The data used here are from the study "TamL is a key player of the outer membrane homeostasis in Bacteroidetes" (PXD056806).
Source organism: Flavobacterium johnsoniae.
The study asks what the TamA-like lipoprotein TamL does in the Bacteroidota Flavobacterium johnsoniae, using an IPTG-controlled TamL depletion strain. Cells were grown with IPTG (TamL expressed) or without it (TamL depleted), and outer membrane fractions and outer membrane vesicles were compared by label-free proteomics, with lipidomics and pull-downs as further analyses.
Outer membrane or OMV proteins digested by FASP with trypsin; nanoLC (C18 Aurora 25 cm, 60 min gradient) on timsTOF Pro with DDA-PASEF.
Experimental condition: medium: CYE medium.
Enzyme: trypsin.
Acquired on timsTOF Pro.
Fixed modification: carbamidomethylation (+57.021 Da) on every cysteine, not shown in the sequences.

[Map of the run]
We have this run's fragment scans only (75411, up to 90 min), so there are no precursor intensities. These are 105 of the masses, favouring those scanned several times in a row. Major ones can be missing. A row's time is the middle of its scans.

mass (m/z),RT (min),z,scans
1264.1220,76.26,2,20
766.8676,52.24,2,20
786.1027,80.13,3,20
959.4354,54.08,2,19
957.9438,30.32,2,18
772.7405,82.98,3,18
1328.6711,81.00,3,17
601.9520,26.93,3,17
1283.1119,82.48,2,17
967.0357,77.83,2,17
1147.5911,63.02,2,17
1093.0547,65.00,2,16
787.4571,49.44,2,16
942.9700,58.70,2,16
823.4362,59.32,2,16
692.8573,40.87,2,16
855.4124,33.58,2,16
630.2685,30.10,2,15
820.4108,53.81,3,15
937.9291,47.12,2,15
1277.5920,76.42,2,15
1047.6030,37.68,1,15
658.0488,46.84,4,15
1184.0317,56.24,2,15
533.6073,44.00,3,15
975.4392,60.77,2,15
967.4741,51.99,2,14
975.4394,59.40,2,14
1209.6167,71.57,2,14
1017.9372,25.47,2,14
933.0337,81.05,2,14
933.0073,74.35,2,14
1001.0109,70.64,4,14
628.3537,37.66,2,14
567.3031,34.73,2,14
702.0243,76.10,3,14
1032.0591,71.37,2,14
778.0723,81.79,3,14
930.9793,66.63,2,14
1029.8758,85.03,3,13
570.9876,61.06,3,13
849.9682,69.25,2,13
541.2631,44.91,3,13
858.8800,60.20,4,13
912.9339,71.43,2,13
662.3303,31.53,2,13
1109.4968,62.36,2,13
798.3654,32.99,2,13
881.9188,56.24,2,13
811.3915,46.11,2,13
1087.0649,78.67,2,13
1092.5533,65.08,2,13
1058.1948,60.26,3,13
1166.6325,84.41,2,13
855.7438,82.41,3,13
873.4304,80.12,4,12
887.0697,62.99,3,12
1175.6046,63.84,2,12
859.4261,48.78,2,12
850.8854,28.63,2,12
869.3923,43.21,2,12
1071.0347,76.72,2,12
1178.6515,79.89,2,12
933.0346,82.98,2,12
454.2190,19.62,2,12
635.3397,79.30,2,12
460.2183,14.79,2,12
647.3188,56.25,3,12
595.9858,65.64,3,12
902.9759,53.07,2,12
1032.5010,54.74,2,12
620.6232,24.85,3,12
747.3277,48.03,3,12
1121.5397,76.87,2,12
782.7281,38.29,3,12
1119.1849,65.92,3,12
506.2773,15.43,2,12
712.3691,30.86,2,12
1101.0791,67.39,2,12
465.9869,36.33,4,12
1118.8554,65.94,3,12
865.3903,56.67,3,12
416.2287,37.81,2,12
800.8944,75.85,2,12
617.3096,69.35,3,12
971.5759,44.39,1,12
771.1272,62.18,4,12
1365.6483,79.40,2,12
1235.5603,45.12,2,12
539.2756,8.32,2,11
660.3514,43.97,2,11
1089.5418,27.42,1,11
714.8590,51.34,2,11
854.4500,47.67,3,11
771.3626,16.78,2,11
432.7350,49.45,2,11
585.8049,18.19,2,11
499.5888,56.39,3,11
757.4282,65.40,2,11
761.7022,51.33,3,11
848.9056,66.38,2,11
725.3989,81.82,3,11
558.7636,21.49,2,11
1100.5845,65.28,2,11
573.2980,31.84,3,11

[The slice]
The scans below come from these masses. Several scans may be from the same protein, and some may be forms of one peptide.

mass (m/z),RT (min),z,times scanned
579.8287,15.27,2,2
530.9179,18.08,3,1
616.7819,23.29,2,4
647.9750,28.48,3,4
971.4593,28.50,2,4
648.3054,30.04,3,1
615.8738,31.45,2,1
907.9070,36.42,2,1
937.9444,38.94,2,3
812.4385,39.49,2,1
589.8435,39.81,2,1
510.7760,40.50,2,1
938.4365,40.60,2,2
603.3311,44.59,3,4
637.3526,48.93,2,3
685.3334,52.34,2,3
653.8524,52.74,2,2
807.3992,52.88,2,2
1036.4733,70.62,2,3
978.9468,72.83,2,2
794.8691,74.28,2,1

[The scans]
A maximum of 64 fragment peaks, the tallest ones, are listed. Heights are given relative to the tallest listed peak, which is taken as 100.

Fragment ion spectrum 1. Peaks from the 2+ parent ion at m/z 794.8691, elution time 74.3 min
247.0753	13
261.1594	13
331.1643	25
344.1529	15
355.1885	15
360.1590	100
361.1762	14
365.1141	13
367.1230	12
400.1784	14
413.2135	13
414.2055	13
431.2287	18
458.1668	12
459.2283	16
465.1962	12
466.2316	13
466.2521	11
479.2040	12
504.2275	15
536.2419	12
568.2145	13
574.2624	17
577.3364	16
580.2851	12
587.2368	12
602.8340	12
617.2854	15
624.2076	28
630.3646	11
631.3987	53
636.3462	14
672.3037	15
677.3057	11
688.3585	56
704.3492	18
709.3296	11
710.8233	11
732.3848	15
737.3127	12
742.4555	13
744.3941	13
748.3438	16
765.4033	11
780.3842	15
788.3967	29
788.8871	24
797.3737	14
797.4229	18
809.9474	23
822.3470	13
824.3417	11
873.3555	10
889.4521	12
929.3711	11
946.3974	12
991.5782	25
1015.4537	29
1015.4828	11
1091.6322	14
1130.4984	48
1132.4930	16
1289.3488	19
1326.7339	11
What each peak is: 261.1594 (y2 +NK), 636.3462 (y5 +EVF), 1015.4828 (y8 +YSE), 1130.4984 (y9 +D), 247.0753 (b2 +MD), 360.1590 (b3 +L), 459.2283 (b4 +V), 574.2624 (b5 +D), 737.3127 (b6 +Y), 824.3417 (b7 +S), 748.3438 (y6-NH3), 709.3296 (a6), 465.1962 (int. VDYS)
Call: MDLVDYSEEVFNK
Certainty: 99%
Source protein: sulfate adenylyltransferase (BKM63_08505, A0A1J7BW58)

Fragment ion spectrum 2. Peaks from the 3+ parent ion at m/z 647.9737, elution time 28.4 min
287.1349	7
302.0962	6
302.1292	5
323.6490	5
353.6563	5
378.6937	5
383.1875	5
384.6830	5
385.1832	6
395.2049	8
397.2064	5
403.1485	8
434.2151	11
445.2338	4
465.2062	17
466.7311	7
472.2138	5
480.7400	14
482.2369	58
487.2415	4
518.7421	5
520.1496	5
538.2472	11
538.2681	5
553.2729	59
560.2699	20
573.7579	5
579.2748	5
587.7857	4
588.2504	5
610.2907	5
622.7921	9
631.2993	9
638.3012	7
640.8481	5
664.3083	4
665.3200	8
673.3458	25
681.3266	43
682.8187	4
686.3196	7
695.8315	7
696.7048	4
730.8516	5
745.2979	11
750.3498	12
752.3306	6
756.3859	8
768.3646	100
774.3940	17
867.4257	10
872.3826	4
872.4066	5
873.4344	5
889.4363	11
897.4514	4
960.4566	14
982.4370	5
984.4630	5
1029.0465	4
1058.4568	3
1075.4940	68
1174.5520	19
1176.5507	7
What each peak is: 395.2049 (y3 +GYR), 482.2369 (y4 +S), 553.2729 (y5 +A), 681.3266 (y6 +Q), 768.3646 (y7 +S), 384.6830 (y7(2+)), 867.4257 (y8 +V), 434.2151 (y8(2+)), 445.2338 (b4), 560.2699 (b5 +D), 673.3458 (b6 +I), 774.3940 (b7 +T), 889.4363 (b8 +D), 960.4566 (b9 +A), 480.7400 (b9(2+)), 1075.4940 (b10 +D), 538.2472 (b10(2+)), 1174.5520 (b11 +V), 587.7857 (b11(2+)), 631.2993 (b12(2+) +S), 730.8516 (b14(2+) +QA), 465.2062 (y4-NH3), 664.3083 (y6-NH3), 750.3498 (y7-H2O), 518.7421 (y10-NH3(2+)), 682.8187 (y13-H2O(2+)), 756.3859 (b7-H2O), 378.6937 (b7-H2O(2+)), 872.4066 (b8-NH3), 472.2138 (b9-NH3(2+)), 1058.4568 (b10-NH3), 579.2748 (b11-NH3(2+)), 622.7921 (b12-NH3(2+)), 686.3196 (b13-H2O(2+)), 287.1349 (int. SQA), 302.0962 (int. DAD), 403.1485 (int. TDAD)
Call: KTTNDITDADVSQASGYR
Certainty: 99%
Source protein: TonB-linked outer membrane protein, SusC/RagA family (SAMN05444388_12128, A0A1M5VZ16)

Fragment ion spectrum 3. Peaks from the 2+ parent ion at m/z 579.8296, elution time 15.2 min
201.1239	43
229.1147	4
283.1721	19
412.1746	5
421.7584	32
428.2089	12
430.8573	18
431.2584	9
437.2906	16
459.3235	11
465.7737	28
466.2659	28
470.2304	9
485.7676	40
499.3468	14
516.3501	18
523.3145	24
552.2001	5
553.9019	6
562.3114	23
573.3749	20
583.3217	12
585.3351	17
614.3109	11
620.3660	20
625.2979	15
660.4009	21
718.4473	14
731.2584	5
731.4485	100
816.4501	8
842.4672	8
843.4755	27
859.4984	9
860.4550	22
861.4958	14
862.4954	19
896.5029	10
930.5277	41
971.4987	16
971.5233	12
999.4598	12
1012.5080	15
What each peak is: 459.3235 (y4), 516.3501 (y5 +G), 573.3749 (y6 +G), 660.4009 (y7 +S), 731.4485 (y8 +A), 859.4984 (y9 +Q), 930.5277 (y10 +A), 465.7737 (y10(2+)), 229.1147 (b2 +DL), 428.2089 (b4 +AQ), 842.4672 (y9-NH3), 625.2979 (b7-H2O), 201.1239 (a2)
Call: DLAQASGGAIKK
Certainty: 99%
Source protein: Starch-binding associating with outer membrane (SAMN05444388_102528, A0A1M5JHB5)

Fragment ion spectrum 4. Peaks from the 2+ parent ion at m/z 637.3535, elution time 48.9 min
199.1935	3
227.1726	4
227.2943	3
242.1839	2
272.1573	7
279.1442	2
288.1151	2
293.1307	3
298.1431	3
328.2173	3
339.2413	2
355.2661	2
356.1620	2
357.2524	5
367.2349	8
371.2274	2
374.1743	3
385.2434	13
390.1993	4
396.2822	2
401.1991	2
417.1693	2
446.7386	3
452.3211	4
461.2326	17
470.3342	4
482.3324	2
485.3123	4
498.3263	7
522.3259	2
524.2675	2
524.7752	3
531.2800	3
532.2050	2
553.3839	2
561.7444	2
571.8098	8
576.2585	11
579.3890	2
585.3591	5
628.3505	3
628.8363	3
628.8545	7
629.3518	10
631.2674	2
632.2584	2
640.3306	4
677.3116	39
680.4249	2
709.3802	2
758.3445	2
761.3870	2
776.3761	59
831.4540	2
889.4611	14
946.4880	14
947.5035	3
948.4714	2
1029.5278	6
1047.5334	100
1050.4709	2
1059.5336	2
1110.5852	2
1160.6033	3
What each peak is: 390.1993 (y3 +ENK), 461.2326 (y4 +A), 576.2585 (y5 +D), 677.3116 (y6 +T), 776.3761 (y7 +V), 889.4611 (y8 +I), 946.4880 (y9 +G), 1047.5334 (y10 +T), 524.2675 (y10(2+)), 1160.6033 (y11 +I), 227.1726 (b2 +LI), 328.2173 (b3 +T), 385.2434 (b4 +G), 498.3263 (b5 +I), 1029.5278 (y10-H2O), 571.8098 (y11-H2O(2+)), 367.2349 (b4-H2O), 579.3890 (b6-H2O), 680.4249 (b7-H2O), 1110.5852 (b11-NH3), 470.3342 (a5), 628.3505 (precursor-H2O(2+)), 628.8363 (precursor-NH3(2+)), 272.1573 (int. ITG), 371.2274 (int. TGIV)
Call: LITGIVTDAENK
Certainty: 99%
Source protein: TonB-linked outer membrane protein, SusC/RagA family (SAMN05444388_12128, A0A1M5VZ16)

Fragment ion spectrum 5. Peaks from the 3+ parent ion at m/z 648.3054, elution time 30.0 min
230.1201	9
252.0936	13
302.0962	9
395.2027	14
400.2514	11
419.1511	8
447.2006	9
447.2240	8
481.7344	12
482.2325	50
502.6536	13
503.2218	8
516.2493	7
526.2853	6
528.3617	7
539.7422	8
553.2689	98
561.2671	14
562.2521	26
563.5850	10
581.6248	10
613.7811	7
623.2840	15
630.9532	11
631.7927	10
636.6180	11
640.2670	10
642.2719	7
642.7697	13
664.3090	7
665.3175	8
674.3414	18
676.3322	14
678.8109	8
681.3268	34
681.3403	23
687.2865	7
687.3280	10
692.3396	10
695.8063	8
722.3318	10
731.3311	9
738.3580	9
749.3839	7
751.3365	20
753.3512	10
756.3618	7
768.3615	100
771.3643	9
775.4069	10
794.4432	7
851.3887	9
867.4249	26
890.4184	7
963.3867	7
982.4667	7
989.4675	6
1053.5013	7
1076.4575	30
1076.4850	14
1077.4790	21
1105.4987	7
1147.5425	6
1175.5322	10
Against scan 2, this peptide measures about 1.00 Da heavier. Shared peaks include scan 2's y3, y4, y5, y6, y7 and y8. Shifted by that mass, divided by the ion's charge: scan 2's b6 to 674.3414, b8 to 890.4184, b10 to 1076.4850, b11 to 1175.5322, b12(2+) to 631.7927.
What each peak is: 395.2027 (y3 +GYR), 482.2325 (y4 +S), 553.2689 (y5 +A), 681.3268 (y6 +Q), 768.3615 (y7 +S), 867.4249 (y8 +V), 982.4667 (y9 +D), 1053.5013 (y10 +A), 674.3414 (b6), 890.4184 (b8 +TD), 1076.4850 (b10 +AD), 1175.5322 (b11 +V), 631.7927 (b12(2+) +S), 731.3311 (b14(2+) +QA), 664.3090 (y6-NH3), 751.3365 (y7-NH3), 623.2840 (b12-NH3(2+)), 722.3318 (b14-H2O(2+)), 1147.5425 (a11), 302.0962 (int. DAD)
Call: KTTN[Deamidated]DITDADVSQASGYR
Certainty: 90%
Source protein: TonB-linked outer membrane protein, SusC/RagA family (SAMN05444388_12128, A0A1M5VZ16)

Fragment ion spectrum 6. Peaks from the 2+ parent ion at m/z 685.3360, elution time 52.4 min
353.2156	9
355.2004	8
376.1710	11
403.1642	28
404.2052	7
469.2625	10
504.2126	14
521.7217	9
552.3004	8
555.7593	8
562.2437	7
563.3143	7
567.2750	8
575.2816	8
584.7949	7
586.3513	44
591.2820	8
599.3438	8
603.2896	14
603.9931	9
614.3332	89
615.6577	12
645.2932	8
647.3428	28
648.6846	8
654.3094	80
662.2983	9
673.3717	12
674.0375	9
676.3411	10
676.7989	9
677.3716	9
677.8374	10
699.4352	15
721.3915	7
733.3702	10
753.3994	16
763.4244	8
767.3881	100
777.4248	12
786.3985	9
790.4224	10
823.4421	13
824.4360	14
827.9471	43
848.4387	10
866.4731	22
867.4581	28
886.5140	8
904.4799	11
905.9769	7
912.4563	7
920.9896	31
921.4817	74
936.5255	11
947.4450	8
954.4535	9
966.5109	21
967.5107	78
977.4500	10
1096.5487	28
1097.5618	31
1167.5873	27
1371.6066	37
What each peak is: 567.2750 (y5), 654.3094 (y6 +S), 767.3881 (y7 +I), 866.4731 (y8 +V), 967.5107 (y9 +T), 1096.5487 (y10 +E), 1167.5873 (y11 +A), 403.1642 (b4), 504.2126 (b5 +T), 603.2896 (b6 +V), 947.4450 (b10), 848.4387 (y8-H2O), 575.2816 (a6), 676.3411 (precursor-H2O(2+)), 1097.5618 (y10 M+1)
Call: AMAETVISSGEFK
Certainty: 99%
Source protein: Starch-binding associating with outer membrane (SAMN05444388_102528, A0A1M5JHB5)

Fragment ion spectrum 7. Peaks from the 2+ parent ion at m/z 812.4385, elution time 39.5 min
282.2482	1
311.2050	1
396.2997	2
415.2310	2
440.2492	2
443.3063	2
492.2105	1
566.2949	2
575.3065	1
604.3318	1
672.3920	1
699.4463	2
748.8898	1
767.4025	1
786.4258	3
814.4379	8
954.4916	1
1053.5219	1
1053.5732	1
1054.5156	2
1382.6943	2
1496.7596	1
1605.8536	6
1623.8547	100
What each peak is: 767.4025 (y6), 1053.5219 (y9 +TNA), 1382.6943 (y12 +SIE), 672.3920 (b6), 786.4258 (b7 +N), 311.2050 (b3-H2O), 566.2949 (b10-NH3(2+)), 1623.8547 (precursor)
Call: KISIETNAQYISEK
Certainty: 90%
Source protein: TonB-linked outer membrane protein, SusC/RagA family (SAMN05444388_12128, A0A1M5VZ16)

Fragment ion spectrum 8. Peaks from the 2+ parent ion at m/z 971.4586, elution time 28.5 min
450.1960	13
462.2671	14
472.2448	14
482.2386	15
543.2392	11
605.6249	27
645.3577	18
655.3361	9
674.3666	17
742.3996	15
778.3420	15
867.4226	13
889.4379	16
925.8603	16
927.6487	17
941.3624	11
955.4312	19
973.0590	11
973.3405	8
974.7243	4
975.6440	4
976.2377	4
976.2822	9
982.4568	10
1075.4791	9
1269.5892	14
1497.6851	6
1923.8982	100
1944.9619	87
Same neutral mass as scan 2, at another charge and at about the same time. The peaks in common include scan 2's b8, b10, y4 and y8.
What each peak is: 482.2386 (y4), 867.4226 (y8), 982.4568 (y9 +D), 1269.5892 (y12 +TDA), 1497.6851 (y14 +DI), 889.4379 (b8), 1075.4791 (b10 +AD), 543.2392 (b5-NH3), 655.3361 (b6-H2O)
Call: KTTNDITDADVSQASGYR
Certainty: 90%
Source protein: TonB-linked outer membrane protein, SusC/RagA family (SAMN05444388_12128, A0A1M5VZ16)

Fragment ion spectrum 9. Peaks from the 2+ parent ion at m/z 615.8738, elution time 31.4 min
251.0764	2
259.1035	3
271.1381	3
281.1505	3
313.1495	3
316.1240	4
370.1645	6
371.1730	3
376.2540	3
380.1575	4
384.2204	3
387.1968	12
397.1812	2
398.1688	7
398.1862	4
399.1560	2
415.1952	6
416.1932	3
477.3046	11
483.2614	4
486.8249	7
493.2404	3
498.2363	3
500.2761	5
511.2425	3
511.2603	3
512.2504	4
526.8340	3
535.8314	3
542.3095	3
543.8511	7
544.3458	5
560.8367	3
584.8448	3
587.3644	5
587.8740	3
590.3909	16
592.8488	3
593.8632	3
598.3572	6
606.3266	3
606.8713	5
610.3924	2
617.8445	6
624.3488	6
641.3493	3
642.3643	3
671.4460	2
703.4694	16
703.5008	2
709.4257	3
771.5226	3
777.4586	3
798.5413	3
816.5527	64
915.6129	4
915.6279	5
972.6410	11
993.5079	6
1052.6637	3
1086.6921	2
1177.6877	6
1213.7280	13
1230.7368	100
What each peak is: 376.2540 (y3 +TKK), 477.3046 (y4 +T), 590.3909 (y5 +I), 703.4694 (y6 +L), 816.5527 (y7 +I), 915.6279 (y8 +V), 972.6410 (y9 +G), 486.8249 (y9(2+)), 1086.6921 (y10 +N), 543.8511 (y10(2+)), 587.3644 (y11(2+) +S), 259.1035 (b3 +GSN), 316.1240 (b4 +G), 415.1952 (b5 +V), 641.3493 (b7 +IL), 798.5413 (y7-H2O), 397.1812 (b5-H2O), 398.1688 (b5-NH3), 511.2425 (b6-NH3), 387.1968 (a5), 606.8713 (precursor-H2O(2+)), 1230.7368 (precursor), 271.1381 (int. NGV)
Call: GSNGVILITTKK
Certainty: 99%
Source protein: TonB-linked outer membrane protein, SusC/RagA family (SAMN05444388_12128, A0A1M5VZ16)

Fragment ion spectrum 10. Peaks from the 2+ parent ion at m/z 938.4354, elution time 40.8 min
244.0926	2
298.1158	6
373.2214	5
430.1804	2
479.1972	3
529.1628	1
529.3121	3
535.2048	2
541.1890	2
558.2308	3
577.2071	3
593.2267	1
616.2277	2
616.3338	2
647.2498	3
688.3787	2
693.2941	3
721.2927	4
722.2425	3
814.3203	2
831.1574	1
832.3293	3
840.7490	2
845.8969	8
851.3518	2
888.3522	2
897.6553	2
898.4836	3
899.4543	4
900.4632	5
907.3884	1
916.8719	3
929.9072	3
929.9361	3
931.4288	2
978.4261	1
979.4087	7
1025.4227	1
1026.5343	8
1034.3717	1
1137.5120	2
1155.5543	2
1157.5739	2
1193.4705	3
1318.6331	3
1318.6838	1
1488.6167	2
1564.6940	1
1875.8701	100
What each peak is: 373.2214 (y3 +PTR), 529.3121 (y5 +GV), 616.3338 (y6 +S), 899.4543 (y9 +PN[Deamidated]A), 1155.5543 (y13), 1318.6331 (y14 +Y), 430.1804 (b3 +WQD), 558.2308 (b4 +Q), 721.2927 (b5 +Y), 298.1158 (b2-NH3), 832.3293 (b7-NH3), 888.3522 (b8-H2O), 693.2941 (a5), 929.9072 (precursor-NH3(2+)), 1875.8701 (precursor)
Call: WQDQYGAGAPN[Deamidated]ASGVPTR
Certainty: 55%
Source protein: TonB-linked outer membrane protein, SusC/RagA family (SAMN05444388_12128, A0A1M5VZ16), if the peptide is right

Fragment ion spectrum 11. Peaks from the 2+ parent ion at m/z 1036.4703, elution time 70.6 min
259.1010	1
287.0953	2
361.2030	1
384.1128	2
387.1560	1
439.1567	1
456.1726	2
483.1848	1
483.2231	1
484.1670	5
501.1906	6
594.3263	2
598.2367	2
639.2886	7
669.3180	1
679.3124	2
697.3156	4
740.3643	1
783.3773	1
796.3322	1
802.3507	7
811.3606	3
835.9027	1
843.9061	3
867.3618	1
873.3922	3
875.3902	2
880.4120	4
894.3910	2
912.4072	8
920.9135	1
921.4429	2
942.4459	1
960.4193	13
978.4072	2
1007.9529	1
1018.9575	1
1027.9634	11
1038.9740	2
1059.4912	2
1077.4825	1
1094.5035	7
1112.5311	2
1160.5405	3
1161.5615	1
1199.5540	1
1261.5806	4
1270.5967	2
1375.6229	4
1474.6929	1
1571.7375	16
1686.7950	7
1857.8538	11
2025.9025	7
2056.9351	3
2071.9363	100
What each peak is: 361.2030 (y2 +WR), 639.2886 (y4 +DY), 802.3507 (y5 +Y), 873.3922 (y6 +A), 960.4193 (y7 +S), 1059.4912 (y8 +V), 1160.5405 (y9 +T), 1261.5806 (y10 +T), 1375.6229 (y11 +N), 1474.6929 (y12 +V), 1571.7375 (y13 +P), 1857.8538 (y16 +N[Deamidated]GN), 387.1560 (b4), 501.1906 (b5 +N), 598.2367 (b6 +P), 697.3156 (b7 +V), 811.3606 (b8 +N), 912.4072 (b9 +T), 1112.5311 (b11 +TV), 1199.5540 (b12 +S), 1270.5967 (b13 +A), 920.9135 (y16-NH3(2+)), 483.1848 (b5-H2O), 484.1670 (b5-NH3), 679.3124 (b7-H2O), 894.3910 (b9-H2O), 1094.5035 (b11-H2O), 669.3180 (a7), 1027.9634 (precursor-NH3(2+)), 2071.9363 (precursor)
Call: DVN[Deamidated]GNPVNTTVSAYDYWR
Certainty: 85%
Other candidates: DVNGN[Deamidated]PVNTTVSAYDYWR, probability 10%
The peaks do not settle the modification site.
Source protein: TonB-linked outer membrane protein, SusC/RagA family (SAMN05444388_12128, A0A1M5VZ16)

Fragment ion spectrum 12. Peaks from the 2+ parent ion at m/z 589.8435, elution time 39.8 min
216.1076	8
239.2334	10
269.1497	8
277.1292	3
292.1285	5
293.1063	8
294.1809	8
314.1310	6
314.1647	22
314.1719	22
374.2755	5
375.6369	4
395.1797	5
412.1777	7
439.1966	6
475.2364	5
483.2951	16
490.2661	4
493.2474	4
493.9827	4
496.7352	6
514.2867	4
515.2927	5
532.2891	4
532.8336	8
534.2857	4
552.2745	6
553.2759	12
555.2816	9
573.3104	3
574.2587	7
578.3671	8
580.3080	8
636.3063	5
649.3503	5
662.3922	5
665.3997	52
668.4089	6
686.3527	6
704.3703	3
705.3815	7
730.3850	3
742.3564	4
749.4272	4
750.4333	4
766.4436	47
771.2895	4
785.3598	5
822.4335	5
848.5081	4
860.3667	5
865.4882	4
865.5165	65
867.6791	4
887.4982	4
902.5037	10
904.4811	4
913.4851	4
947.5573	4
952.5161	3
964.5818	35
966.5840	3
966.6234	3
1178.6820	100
What each peak is: 374.2755 (y3 +VKK), 578.3671 (y5 +FG), 665.3997 (y6 +S), 766.4436 (y7 +T), 865.5165 (y8 +V), 964.5818 (y9 +V), 314.1719 (b3 +DVV), 514.2867 (b5 +VT), 904.4811 (b9), 749.4272 (y7-NH3), 947.5573 (y9-NH3), 730.3850 (b7-H2O), 1178.6820 (precursor), 292.1285 (int. SFG)
Call: DVVVTSFGVKK
Certainty: 99%
Source protein: TonB-linked outer membrane protein, SusC/RagA family (SAMN05444388_12128, A0A1M5VZ16)

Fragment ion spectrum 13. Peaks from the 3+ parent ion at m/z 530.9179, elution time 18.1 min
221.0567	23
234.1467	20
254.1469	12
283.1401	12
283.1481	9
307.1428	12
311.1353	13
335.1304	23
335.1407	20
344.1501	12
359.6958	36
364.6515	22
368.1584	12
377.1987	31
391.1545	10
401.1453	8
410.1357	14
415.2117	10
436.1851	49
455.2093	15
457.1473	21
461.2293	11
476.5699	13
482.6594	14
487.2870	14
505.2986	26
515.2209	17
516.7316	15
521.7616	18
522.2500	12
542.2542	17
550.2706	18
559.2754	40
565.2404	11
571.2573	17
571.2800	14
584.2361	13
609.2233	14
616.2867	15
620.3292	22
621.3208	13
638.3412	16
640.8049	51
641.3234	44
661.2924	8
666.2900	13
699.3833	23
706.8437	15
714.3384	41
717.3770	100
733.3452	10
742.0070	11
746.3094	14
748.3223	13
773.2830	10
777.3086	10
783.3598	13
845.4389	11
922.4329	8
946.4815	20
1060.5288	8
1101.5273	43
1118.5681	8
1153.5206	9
What each peak is: 377.1987 (y3 +TEK), 505.2986 (y4 +K), 620.3292 (y5 +D), 717.3770 (y6 +P), 845.4389 (y7 +Q), 946.4815 (y8 +T), 1060.5288 (y9 +N), 559.2754 (y10(2+) +G), 640.8049 (y11(2+) +Y), 714.3384 (y12(2+) +F), 311.1353 (b2 +YF), 746.3094 (b6), 487.2870 (y4-H2O), 521.7616 (y9-H2O(2+)), 522.2500 (y9-NH3(2+)), 550.2706 (y10-H2O(2+)), 283.1481 (a2), 368.1584 (int. FYG)
Call: YFYGNTQPDKTEK
Certainty: 99%
Source protein: TonB-linked outer membrane protein, SusC/RagA family (SAMN05444388_12128, A0A1M5VZ16)

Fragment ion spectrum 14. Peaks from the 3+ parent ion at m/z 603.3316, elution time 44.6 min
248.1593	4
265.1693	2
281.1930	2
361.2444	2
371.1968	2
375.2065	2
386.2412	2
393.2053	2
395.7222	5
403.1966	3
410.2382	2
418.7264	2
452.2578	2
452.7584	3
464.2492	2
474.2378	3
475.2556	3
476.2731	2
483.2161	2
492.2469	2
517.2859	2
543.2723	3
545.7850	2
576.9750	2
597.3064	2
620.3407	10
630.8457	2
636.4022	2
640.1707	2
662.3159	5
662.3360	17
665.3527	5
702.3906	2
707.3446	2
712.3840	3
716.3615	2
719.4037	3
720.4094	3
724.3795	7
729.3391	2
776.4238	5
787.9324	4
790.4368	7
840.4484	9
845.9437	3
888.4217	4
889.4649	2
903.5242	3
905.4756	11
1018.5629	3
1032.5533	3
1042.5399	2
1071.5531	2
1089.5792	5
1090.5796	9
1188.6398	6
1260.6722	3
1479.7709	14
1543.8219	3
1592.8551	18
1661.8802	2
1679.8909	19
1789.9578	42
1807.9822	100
What each peak is: 248.1593 (y2 +TK), 361.2444 (y3 +L), 476.2731 (y4 +D), 662.3360 (y6 +GE), 790.4368 (y7 +K), 395.7222 (y7(2+)), 903.5242 (y8 +I), 452.2578 (y8(2+)), 1032.5533 (y9 +E), 1089.5792 (y10 +G), 1188.6398 (y11 +V), 1479.7709 (y14 +GYA), 1592.8551 (y15 +L), 1679.8909 (y16 +S), 840.4484 (y16(2+)), 386.2412 (b4), 620.3407 (b6 +YA), 719.4037 (b7 +V), 776.4238 (b8 +G), 905.4756 (b9 +E), 1018.5629 (b10 +I), 724.3795 (b14(2+)), 1661.8802 (b16 +LT), 1071.5531 (y10-H2O), 787.9324 (y15-H2O(2+)), 702.3906 (b7-NH3), 1543.8219 (b15-NH3), 1807.9822 (precursor)
Call: KSLGYAVGEIKGEDLTK
Certainty: 50%
Other candidates: KSLGYAVGELKGEDLTK, probability 50%
Leucine and isoleucine cannot be told apart here.
Source protein: TonB-linked outer membrane protein, SusC/RagA family (SAMN05444388_12128, A0A1M5VZ16)

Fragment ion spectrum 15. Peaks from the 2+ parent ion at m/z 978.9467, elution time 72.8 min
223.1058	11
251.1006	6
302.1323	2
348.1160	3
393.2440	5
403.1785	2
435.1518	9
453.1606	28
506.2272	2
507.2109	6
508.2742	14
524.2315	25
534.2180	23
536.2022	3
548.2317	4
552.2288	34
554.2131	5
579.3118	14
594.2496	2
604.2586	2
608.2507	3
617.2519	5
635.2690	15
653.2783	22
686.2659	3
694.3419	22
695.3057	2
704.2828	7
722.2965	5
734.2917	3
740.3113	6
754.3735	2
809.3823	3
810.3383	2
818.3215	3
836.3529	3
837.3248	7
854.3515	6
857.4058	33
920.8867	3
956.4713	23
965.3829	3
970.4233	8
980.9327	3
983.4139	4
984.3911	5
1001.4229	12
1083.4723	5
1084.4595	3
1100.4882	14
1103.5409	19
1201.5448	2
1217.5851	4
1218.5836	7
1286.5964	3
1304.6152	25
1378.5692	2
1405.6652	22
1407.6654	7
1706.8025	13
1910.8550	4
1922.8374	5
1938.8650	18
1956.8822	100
What each peak is: 393.2440 (y3 +FVK), 508.2742 (y4 +D), 579.3118 (y5 +A), 694.3419 (y6 +D), 857.4058 (y7 +Y), 956.4713 (y8 +V), 1103.5409 (y9 +F), 1217.5851 (y10 +N), 1304.6152 (y11 +S), 1405.6652 (y12 +T), 1706.8025 (y15 +SDV), 251.1006 (b2 +SY), 453.1606 (b4 +SD), 552.2288 (b5 +V), 653.2783 (b6 +T), 740.3113 (b7 +S), 854.3515 (b8 +N), 1001.4229 (b9 +F), 1100.4882 (b10 +V), 1378.5692 (b12 +YD), 1286.5964 (y11-H2O), 435.1518 (b4-H2O), 534.2180 (b5-H2O), 635.2690 (b6-H2O), 722.2965 (b7-H2O), 836.3529 (b8-H2O), 837.3248 (b8-NH3), 983.4139 (b9-H2O), 984.3911 (b9-NH3), 1083.4723 (b10-NH3), 223.1058 (a2), 524.2315 (a5), 970.4233 (precursor-NH3(2+)), 1956.8822 (precursor), 302.1323 (int. SDV)
Call: SYSDVTSNFVYDADFVK
Certainty: 99%
Source protein: TonB-linked outer membrane protein, SusC/RagA family (SAMN05444388_12128, A0A1M5VZ16)

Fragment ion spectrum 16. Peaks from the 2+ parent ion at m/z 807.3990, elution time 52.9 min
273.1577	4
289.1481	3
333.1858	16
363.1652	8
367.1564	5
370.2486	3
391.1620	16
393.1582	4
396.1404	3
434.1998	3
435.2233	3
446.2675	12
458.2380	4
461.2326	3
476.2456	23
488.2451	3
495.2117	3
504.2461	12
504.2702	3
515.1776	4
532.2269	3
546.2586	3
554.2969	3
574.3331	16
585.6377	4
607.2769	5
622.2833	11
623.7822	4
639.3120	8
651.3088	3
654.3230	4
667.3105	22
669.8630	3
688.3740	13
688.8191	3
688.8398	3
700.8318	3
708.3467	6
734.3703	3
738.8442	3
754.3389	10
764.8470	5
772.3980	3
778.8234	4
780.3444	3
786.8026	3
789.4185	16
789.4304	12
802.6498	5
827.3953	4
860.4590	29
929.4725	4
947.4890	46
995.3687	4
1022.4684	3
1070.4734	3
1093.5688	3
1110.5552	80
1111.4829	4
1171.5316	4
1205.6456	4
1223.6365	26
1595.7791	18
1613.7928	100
What each peak is: 333.1858 (y3 +GTR), 446.2675 (y4 +L), 574.3331 (y5 +Q), 688.3740 (y6 +N), 789.4185 (y7 +T), 860.4590 (y8 +A), 947.4890 (y9 +S), 1110.5552 (y10 +Y), 1223.6365 (y11 +I), 391.1620 (b4), 504.2461 (b5 +I), 667.3105 (b6 +Y), 754.3389 (b7 +S), 772.3980 (y7-NH3), 929.4725 (y9-H2O), 1022.4684 (b10-H2O), 363.1652 (a4), 639.3120 (a6), 1613.7928 (precursor), 435.2233 (int. IYSA)
Call: FGGEIYSATNQLGTR
Certainty: 99%
Source protein: TonB-linked outer membrane protein, SusC/RagA family (SAMN05444388_12128, A0A1M5VZ16)

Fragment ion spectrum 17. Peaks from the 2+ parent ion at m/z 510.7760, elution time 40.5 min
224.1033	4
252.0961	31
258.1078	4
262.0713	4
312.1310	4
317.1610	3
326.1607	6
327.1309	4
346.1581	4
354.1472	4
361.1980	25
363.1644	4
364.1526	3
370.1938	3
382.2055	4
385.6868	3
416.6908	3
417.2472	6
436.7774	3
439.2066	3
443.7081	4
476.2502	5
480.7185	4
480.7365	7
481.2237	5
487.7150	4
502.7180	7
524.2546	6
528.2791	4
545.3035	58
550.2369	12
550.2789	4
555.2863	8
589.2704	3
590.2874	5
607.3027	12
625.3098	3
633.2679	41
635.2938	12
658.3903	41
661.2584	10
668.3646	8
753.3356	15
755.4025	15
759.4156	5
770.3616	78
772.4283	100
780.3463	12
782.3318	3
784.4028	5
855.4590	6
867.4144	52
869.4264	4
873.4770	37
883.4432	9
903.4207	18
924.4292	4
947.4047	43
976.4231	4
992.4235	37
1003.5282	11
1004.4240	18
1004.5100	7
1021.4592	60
What each peak is: 417.2472 (y3 +ELR), 545.3035 (y4 +Q), 658.3903 (y5 +L), 772.4283 (y6 +N), 873.4770 (y7 +T), 363.1644 (b3 +FTN), 476.2502 (b4 +L), 528.2791 (y4-NH3), 755.4025 (y6-NH3), 855.4590 (y7-H2O)
Call: FTNLQELR
Certainty: 99%
Source protein: TonB-linked outer membrane protein, SusC/RagA family (SAMN05444388_12128, A0A1M5VZ16)

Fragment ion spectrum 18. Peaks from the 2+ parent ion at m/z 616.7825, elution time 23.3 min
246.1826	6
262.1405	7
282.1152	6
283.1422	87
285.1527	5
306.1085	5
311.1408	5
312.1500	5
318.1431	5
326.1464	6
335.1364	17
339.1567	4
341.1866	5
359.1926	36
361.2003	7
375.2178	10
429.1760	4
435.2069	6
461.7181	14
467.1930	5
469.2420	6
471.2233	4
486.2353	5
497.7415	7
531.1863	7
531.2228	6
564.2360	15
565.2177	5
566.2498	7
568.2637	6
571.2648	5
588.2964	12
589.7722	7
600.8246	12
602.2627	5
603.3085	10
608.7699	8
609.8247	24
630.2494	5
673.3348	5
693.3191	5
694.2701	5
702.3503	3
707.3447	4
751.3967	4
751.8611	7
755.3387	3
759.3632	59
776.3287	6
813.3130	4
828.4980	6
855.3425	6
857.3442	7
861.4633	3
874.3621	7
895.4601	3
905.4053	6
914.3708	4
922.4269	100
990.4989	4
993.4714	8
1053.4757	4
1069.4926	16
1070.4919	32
Relative to scan 13, this peptide measures about 358.18 Da lighter. Shared peaks include that scan's b2. Moved by the same mass, divided by the ion's charge: that scan's y5 to 262.1405 (y2 here), y6 to 359.1926 (y3 here), y8 to 588.2964 (y5 here), y9 to 702.3503 (y6 here), y11(2+) to 461.7181 (y8(2+) here).
What each peak is: 262.1405 (y2 +DK), 359.1926 (y3 +P), 588.2964 (y5 +TQ), 702.3503 (y6 +N), 759.3632 (y7 +G), 922.4269 (y8 +Y), 461.7181 (y8(2+)), 1069.4926 (y9 +F), 311.1408 (b2 +YF), 531.2228 (b4 +YG), 874.3621 (b7 +NTQ), 341.1866 (y3-H2O), 469.2420 (y4-H2O), 571.2648 (y5-NH3), 905.4053 (y8-NH3), 857.3442 (b7-NH3), 283.1422 (a2), 335.1364 (int. YGN)
Call: YFYGNTQPDK
Certainty: 99%
Source protein: TonB-linked outer membrane protein, SusC/RagA family (SAMN05444388_12128, A0A1M5VZ16)

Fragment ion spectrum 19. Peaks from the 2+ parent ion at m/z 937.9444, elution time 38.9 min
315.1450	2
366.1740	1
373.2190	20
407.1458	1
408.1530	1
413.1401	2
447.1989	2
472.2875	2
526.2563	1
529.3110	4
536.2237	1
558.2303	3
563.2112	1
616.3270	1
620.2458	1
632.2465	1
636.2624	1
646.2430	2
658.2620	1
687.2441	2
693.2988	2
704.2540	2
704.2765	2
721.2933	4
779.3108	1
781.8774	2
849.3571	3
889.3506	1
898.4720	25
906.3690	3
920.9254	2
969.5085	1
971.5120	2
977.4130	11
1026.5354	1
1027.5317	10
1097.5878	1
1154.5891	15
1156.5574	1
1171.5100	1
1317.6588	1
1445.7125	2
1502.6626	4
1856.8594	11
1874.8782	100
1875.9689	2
What each peak is: 373.2190 (y3 +PTR), 472.2875 (y4 +V), 529.3110 (y5 +G), 898.4720 (y9), 969.5085 (y10 +A), 1026.5354 (y11 +G), 1154.5891 (y13 +GA), 1317.6588 (y14 +Y), 1445.7125 (y15 +Q), 315.1450 (b2 +WQ), 558.2303 (b4 +DQ), 721.2933 (b5 +Y), 849.3571 (b7 +GA), 906.3690 (b8 +G), 977.4130 (b9 +A), 1502.6626 (b15), 413.1401 (b3-NH3), 889.3506 (b8-NH3), 693.2988 (a5), 1874.8782 (precursor)
Call: WQDQYGAGAPNASGVPTR
Certainty: 99%
Source protein: TonB-linked outer membrane protein, SusC/RagA family (SAMN05444388_12128, A0A1M5VZ16)

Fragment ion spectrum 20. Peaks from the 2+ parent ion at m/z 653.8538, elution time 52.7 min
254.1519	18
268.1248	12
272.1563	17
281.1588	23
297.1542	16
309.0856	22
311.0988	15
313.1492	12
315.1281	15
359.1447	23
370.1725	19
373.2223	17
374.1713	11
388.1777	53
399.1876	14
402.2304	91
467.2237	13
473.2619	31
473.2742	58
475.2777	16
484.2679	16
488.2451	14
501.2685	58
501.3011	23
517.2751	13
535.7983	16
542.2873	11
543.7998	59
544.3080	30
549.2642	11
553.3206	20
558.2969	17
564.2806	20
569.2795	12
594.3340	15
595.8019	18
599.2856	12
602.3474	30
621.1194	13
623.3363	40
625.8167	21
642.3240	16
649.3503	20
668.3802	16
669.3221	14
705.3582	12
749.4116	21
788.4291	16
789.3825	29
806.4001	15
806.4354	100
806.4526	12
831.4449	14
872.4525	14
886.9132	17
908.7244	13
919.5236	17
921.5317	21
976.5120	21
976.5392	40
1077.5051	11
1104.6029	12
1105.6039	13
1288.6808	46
What each peak is: 402.2304 (y4), 501.3011 (y5 +V), 602.3474 (y6 +T), 749.4116 (y7 +F), 806.4354 (y8 +G), 919.5236 (y9 +I), 976.5392 (y10 +G), 1104.6029 (y11 +Q), 388.1777 (b4), 501.2685 (b5 +I), 558.2969 (b6 +G), 705.3582 (b7 +F), 806.4001 (b8 +T), 484.2679 (y5-NH3), 788.4291 (y8-H2O), 543.7998 (y11-H2O(2+)), 594.3340 (y12-H2O(2+)), 313.1492 (b3-H2O), 370.1725 (b4-H2O), 789.3825 (b8-NH3), 1105.6039 (y11 M+1)
Call: TTQGIGFTVPTGK
Certainty: 99%
Source protein: Starch-binding associating with outer membrane (SAMN05444388_102528, A0A1M5JHB5)

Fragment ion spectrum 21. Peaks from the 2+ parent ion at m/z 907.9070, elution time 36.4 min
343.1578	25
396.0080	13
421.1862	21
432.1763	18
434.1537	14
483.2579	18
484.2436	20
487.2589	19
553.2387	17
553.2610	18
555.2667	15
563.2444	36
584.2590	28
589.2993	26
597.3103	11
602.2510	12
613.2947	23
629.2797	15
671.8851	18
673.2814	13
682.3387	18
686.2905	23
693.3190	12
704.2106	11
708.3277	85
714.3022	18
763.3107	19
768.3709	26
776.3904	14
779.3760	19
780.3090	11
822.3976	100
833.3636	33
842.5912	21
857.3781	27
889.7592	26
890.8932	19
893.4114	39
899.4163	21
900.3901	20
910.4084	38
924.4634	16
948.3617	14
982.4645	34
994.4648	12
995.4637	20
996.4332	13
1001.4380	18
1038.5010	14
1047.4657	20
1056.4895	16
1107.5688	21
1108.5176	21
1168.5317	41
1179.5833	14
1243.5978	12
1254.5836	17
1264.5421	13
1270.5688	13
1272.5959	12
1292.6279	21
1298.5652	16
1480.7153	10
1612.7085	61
What each peak is: no assignments
Call: unassigned

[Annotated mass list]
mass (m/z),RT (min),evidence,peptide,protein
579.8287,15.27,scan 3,DLAQASGGAIKK,Starch-binding associating with outer membrane (A0A1M5JHB5)
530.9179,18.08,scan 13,YFYGNTQPDKTEK,"TonB-linked outer membrane protein, SusC/RagA family (A0A1M5VZ16)"
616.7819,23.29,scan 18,YFYGNTQPDK,"TonB-linked outer membrane protein, SusC/RagA family (A0A1M5VZ16)"
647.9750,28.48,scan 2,KTTNDITDADVSQASGYR,"TonB-linked outer membrane protein, SusC/RagA family (A0A1M5VZ16)"
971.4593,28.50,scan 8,KTTNDITDADVSQASGYR,"TonB-linked outer membrane protein, SusC/RagA family (A0A1M5VZ16)"
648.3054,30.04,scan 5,KTTN[Deamidated]DITDADVSQASGYR,"TonB-linked outer membrane protein, SusC/RagA family (A0A1M5VZ16)"
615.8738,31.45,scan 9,GSNGVILITTKK,"TonB-linked outer membrane protein, SusC/RagA family (A0A1M5VZ16)"
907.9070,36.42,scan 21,no label,-
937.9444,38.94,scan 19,WQDQYGAGAPNASGVPTR,"TonB-linked outer membrane protein, SusC/RagA family (A0A1M5VZ16)"
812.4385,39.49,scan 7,KISIETNAQYISEK,"TonB-linked outer membrane protein, SusC/RagA family (A0A1M5VZ16)"
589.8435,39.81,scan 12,DVVVTSFGVKK,"TonB-linked outer membrane protein, SusC/RagA family (A0A1M5VZ16)"
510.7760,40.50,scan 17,FTNLQELR,"TonB-linked outer membrane protein, SusC/RagA family (A0A1M5VZ16)"
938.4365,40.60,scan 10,WQDQYGAGAPN[Deamidated]ASGVPTR (uncertain),"TonB-linked outer membrane protein, SusC/RagA family (A0A1M5VZ16), if the peptide is right"
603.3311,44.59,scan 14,KSLGYAVGEIKGEDLTK (I or L uncertain),"TonB-linked outer membrane protein, SusC/RagA family (A0A1M5VZ16)"
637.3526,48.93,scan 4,LITGIVTDAENK,"TonB-linked outer membrane protein, SusC/RagA family (A0A1M5VZ16)"
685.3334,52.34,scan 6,AMAETVISSGEFK,Starch-binding associating with outer membrane (A0A1M5JHB5)
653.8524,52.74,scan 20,TTQGIGFTVPTGK,Starch-binding associating with outer membrane (A0A1M5JHB5)
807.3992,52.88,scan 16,FGGEIYSATNQLGTR,"TonB-linked outer membrane protein, SusC/RagA family (A0A1M5VZ16)"
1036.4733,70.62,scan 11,DVN[Deamidated]GNPVNTTVSAYDYWR (site uncertain),"TonB-linked outer membrane protein, SusC/RagA family (A0A1M5VZ16)"
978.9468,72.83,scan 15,SYSDVTSNFVYDADFVK,"TonB-linked outer membrane protein, SusC/RagA family (A0A1M5VZ16)"
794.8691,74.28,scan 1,MDLVDYSEEVFNK,sulfate adenylyltransferase (A0A1J7BW58)

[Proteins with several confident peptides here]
- Scans 2, 4, 5, 7, 8, 9, 11, 12, 13, 14, 15, 16, 17, 18 and 19: 13 peptides of TonB-linked outer membrane protein, SusC/RagA family (SAMN05444388_12128, A0A1M5VZ16). These scans cover residues 24-35, 104-114, 117-133, 235-246, 272-297, 390-403, 574-586, 734-751, 886-900 and 921-955 of its 1030 residues. Scan 10 may belong here too.
- Scans 3, 6 and 20: 3 peptides of Starch-binding associating with outer membrane (SAMN05444388_102528, A0A1M5JHB5). These scans cover residues 238-250 and 350-374 of its 532 residues.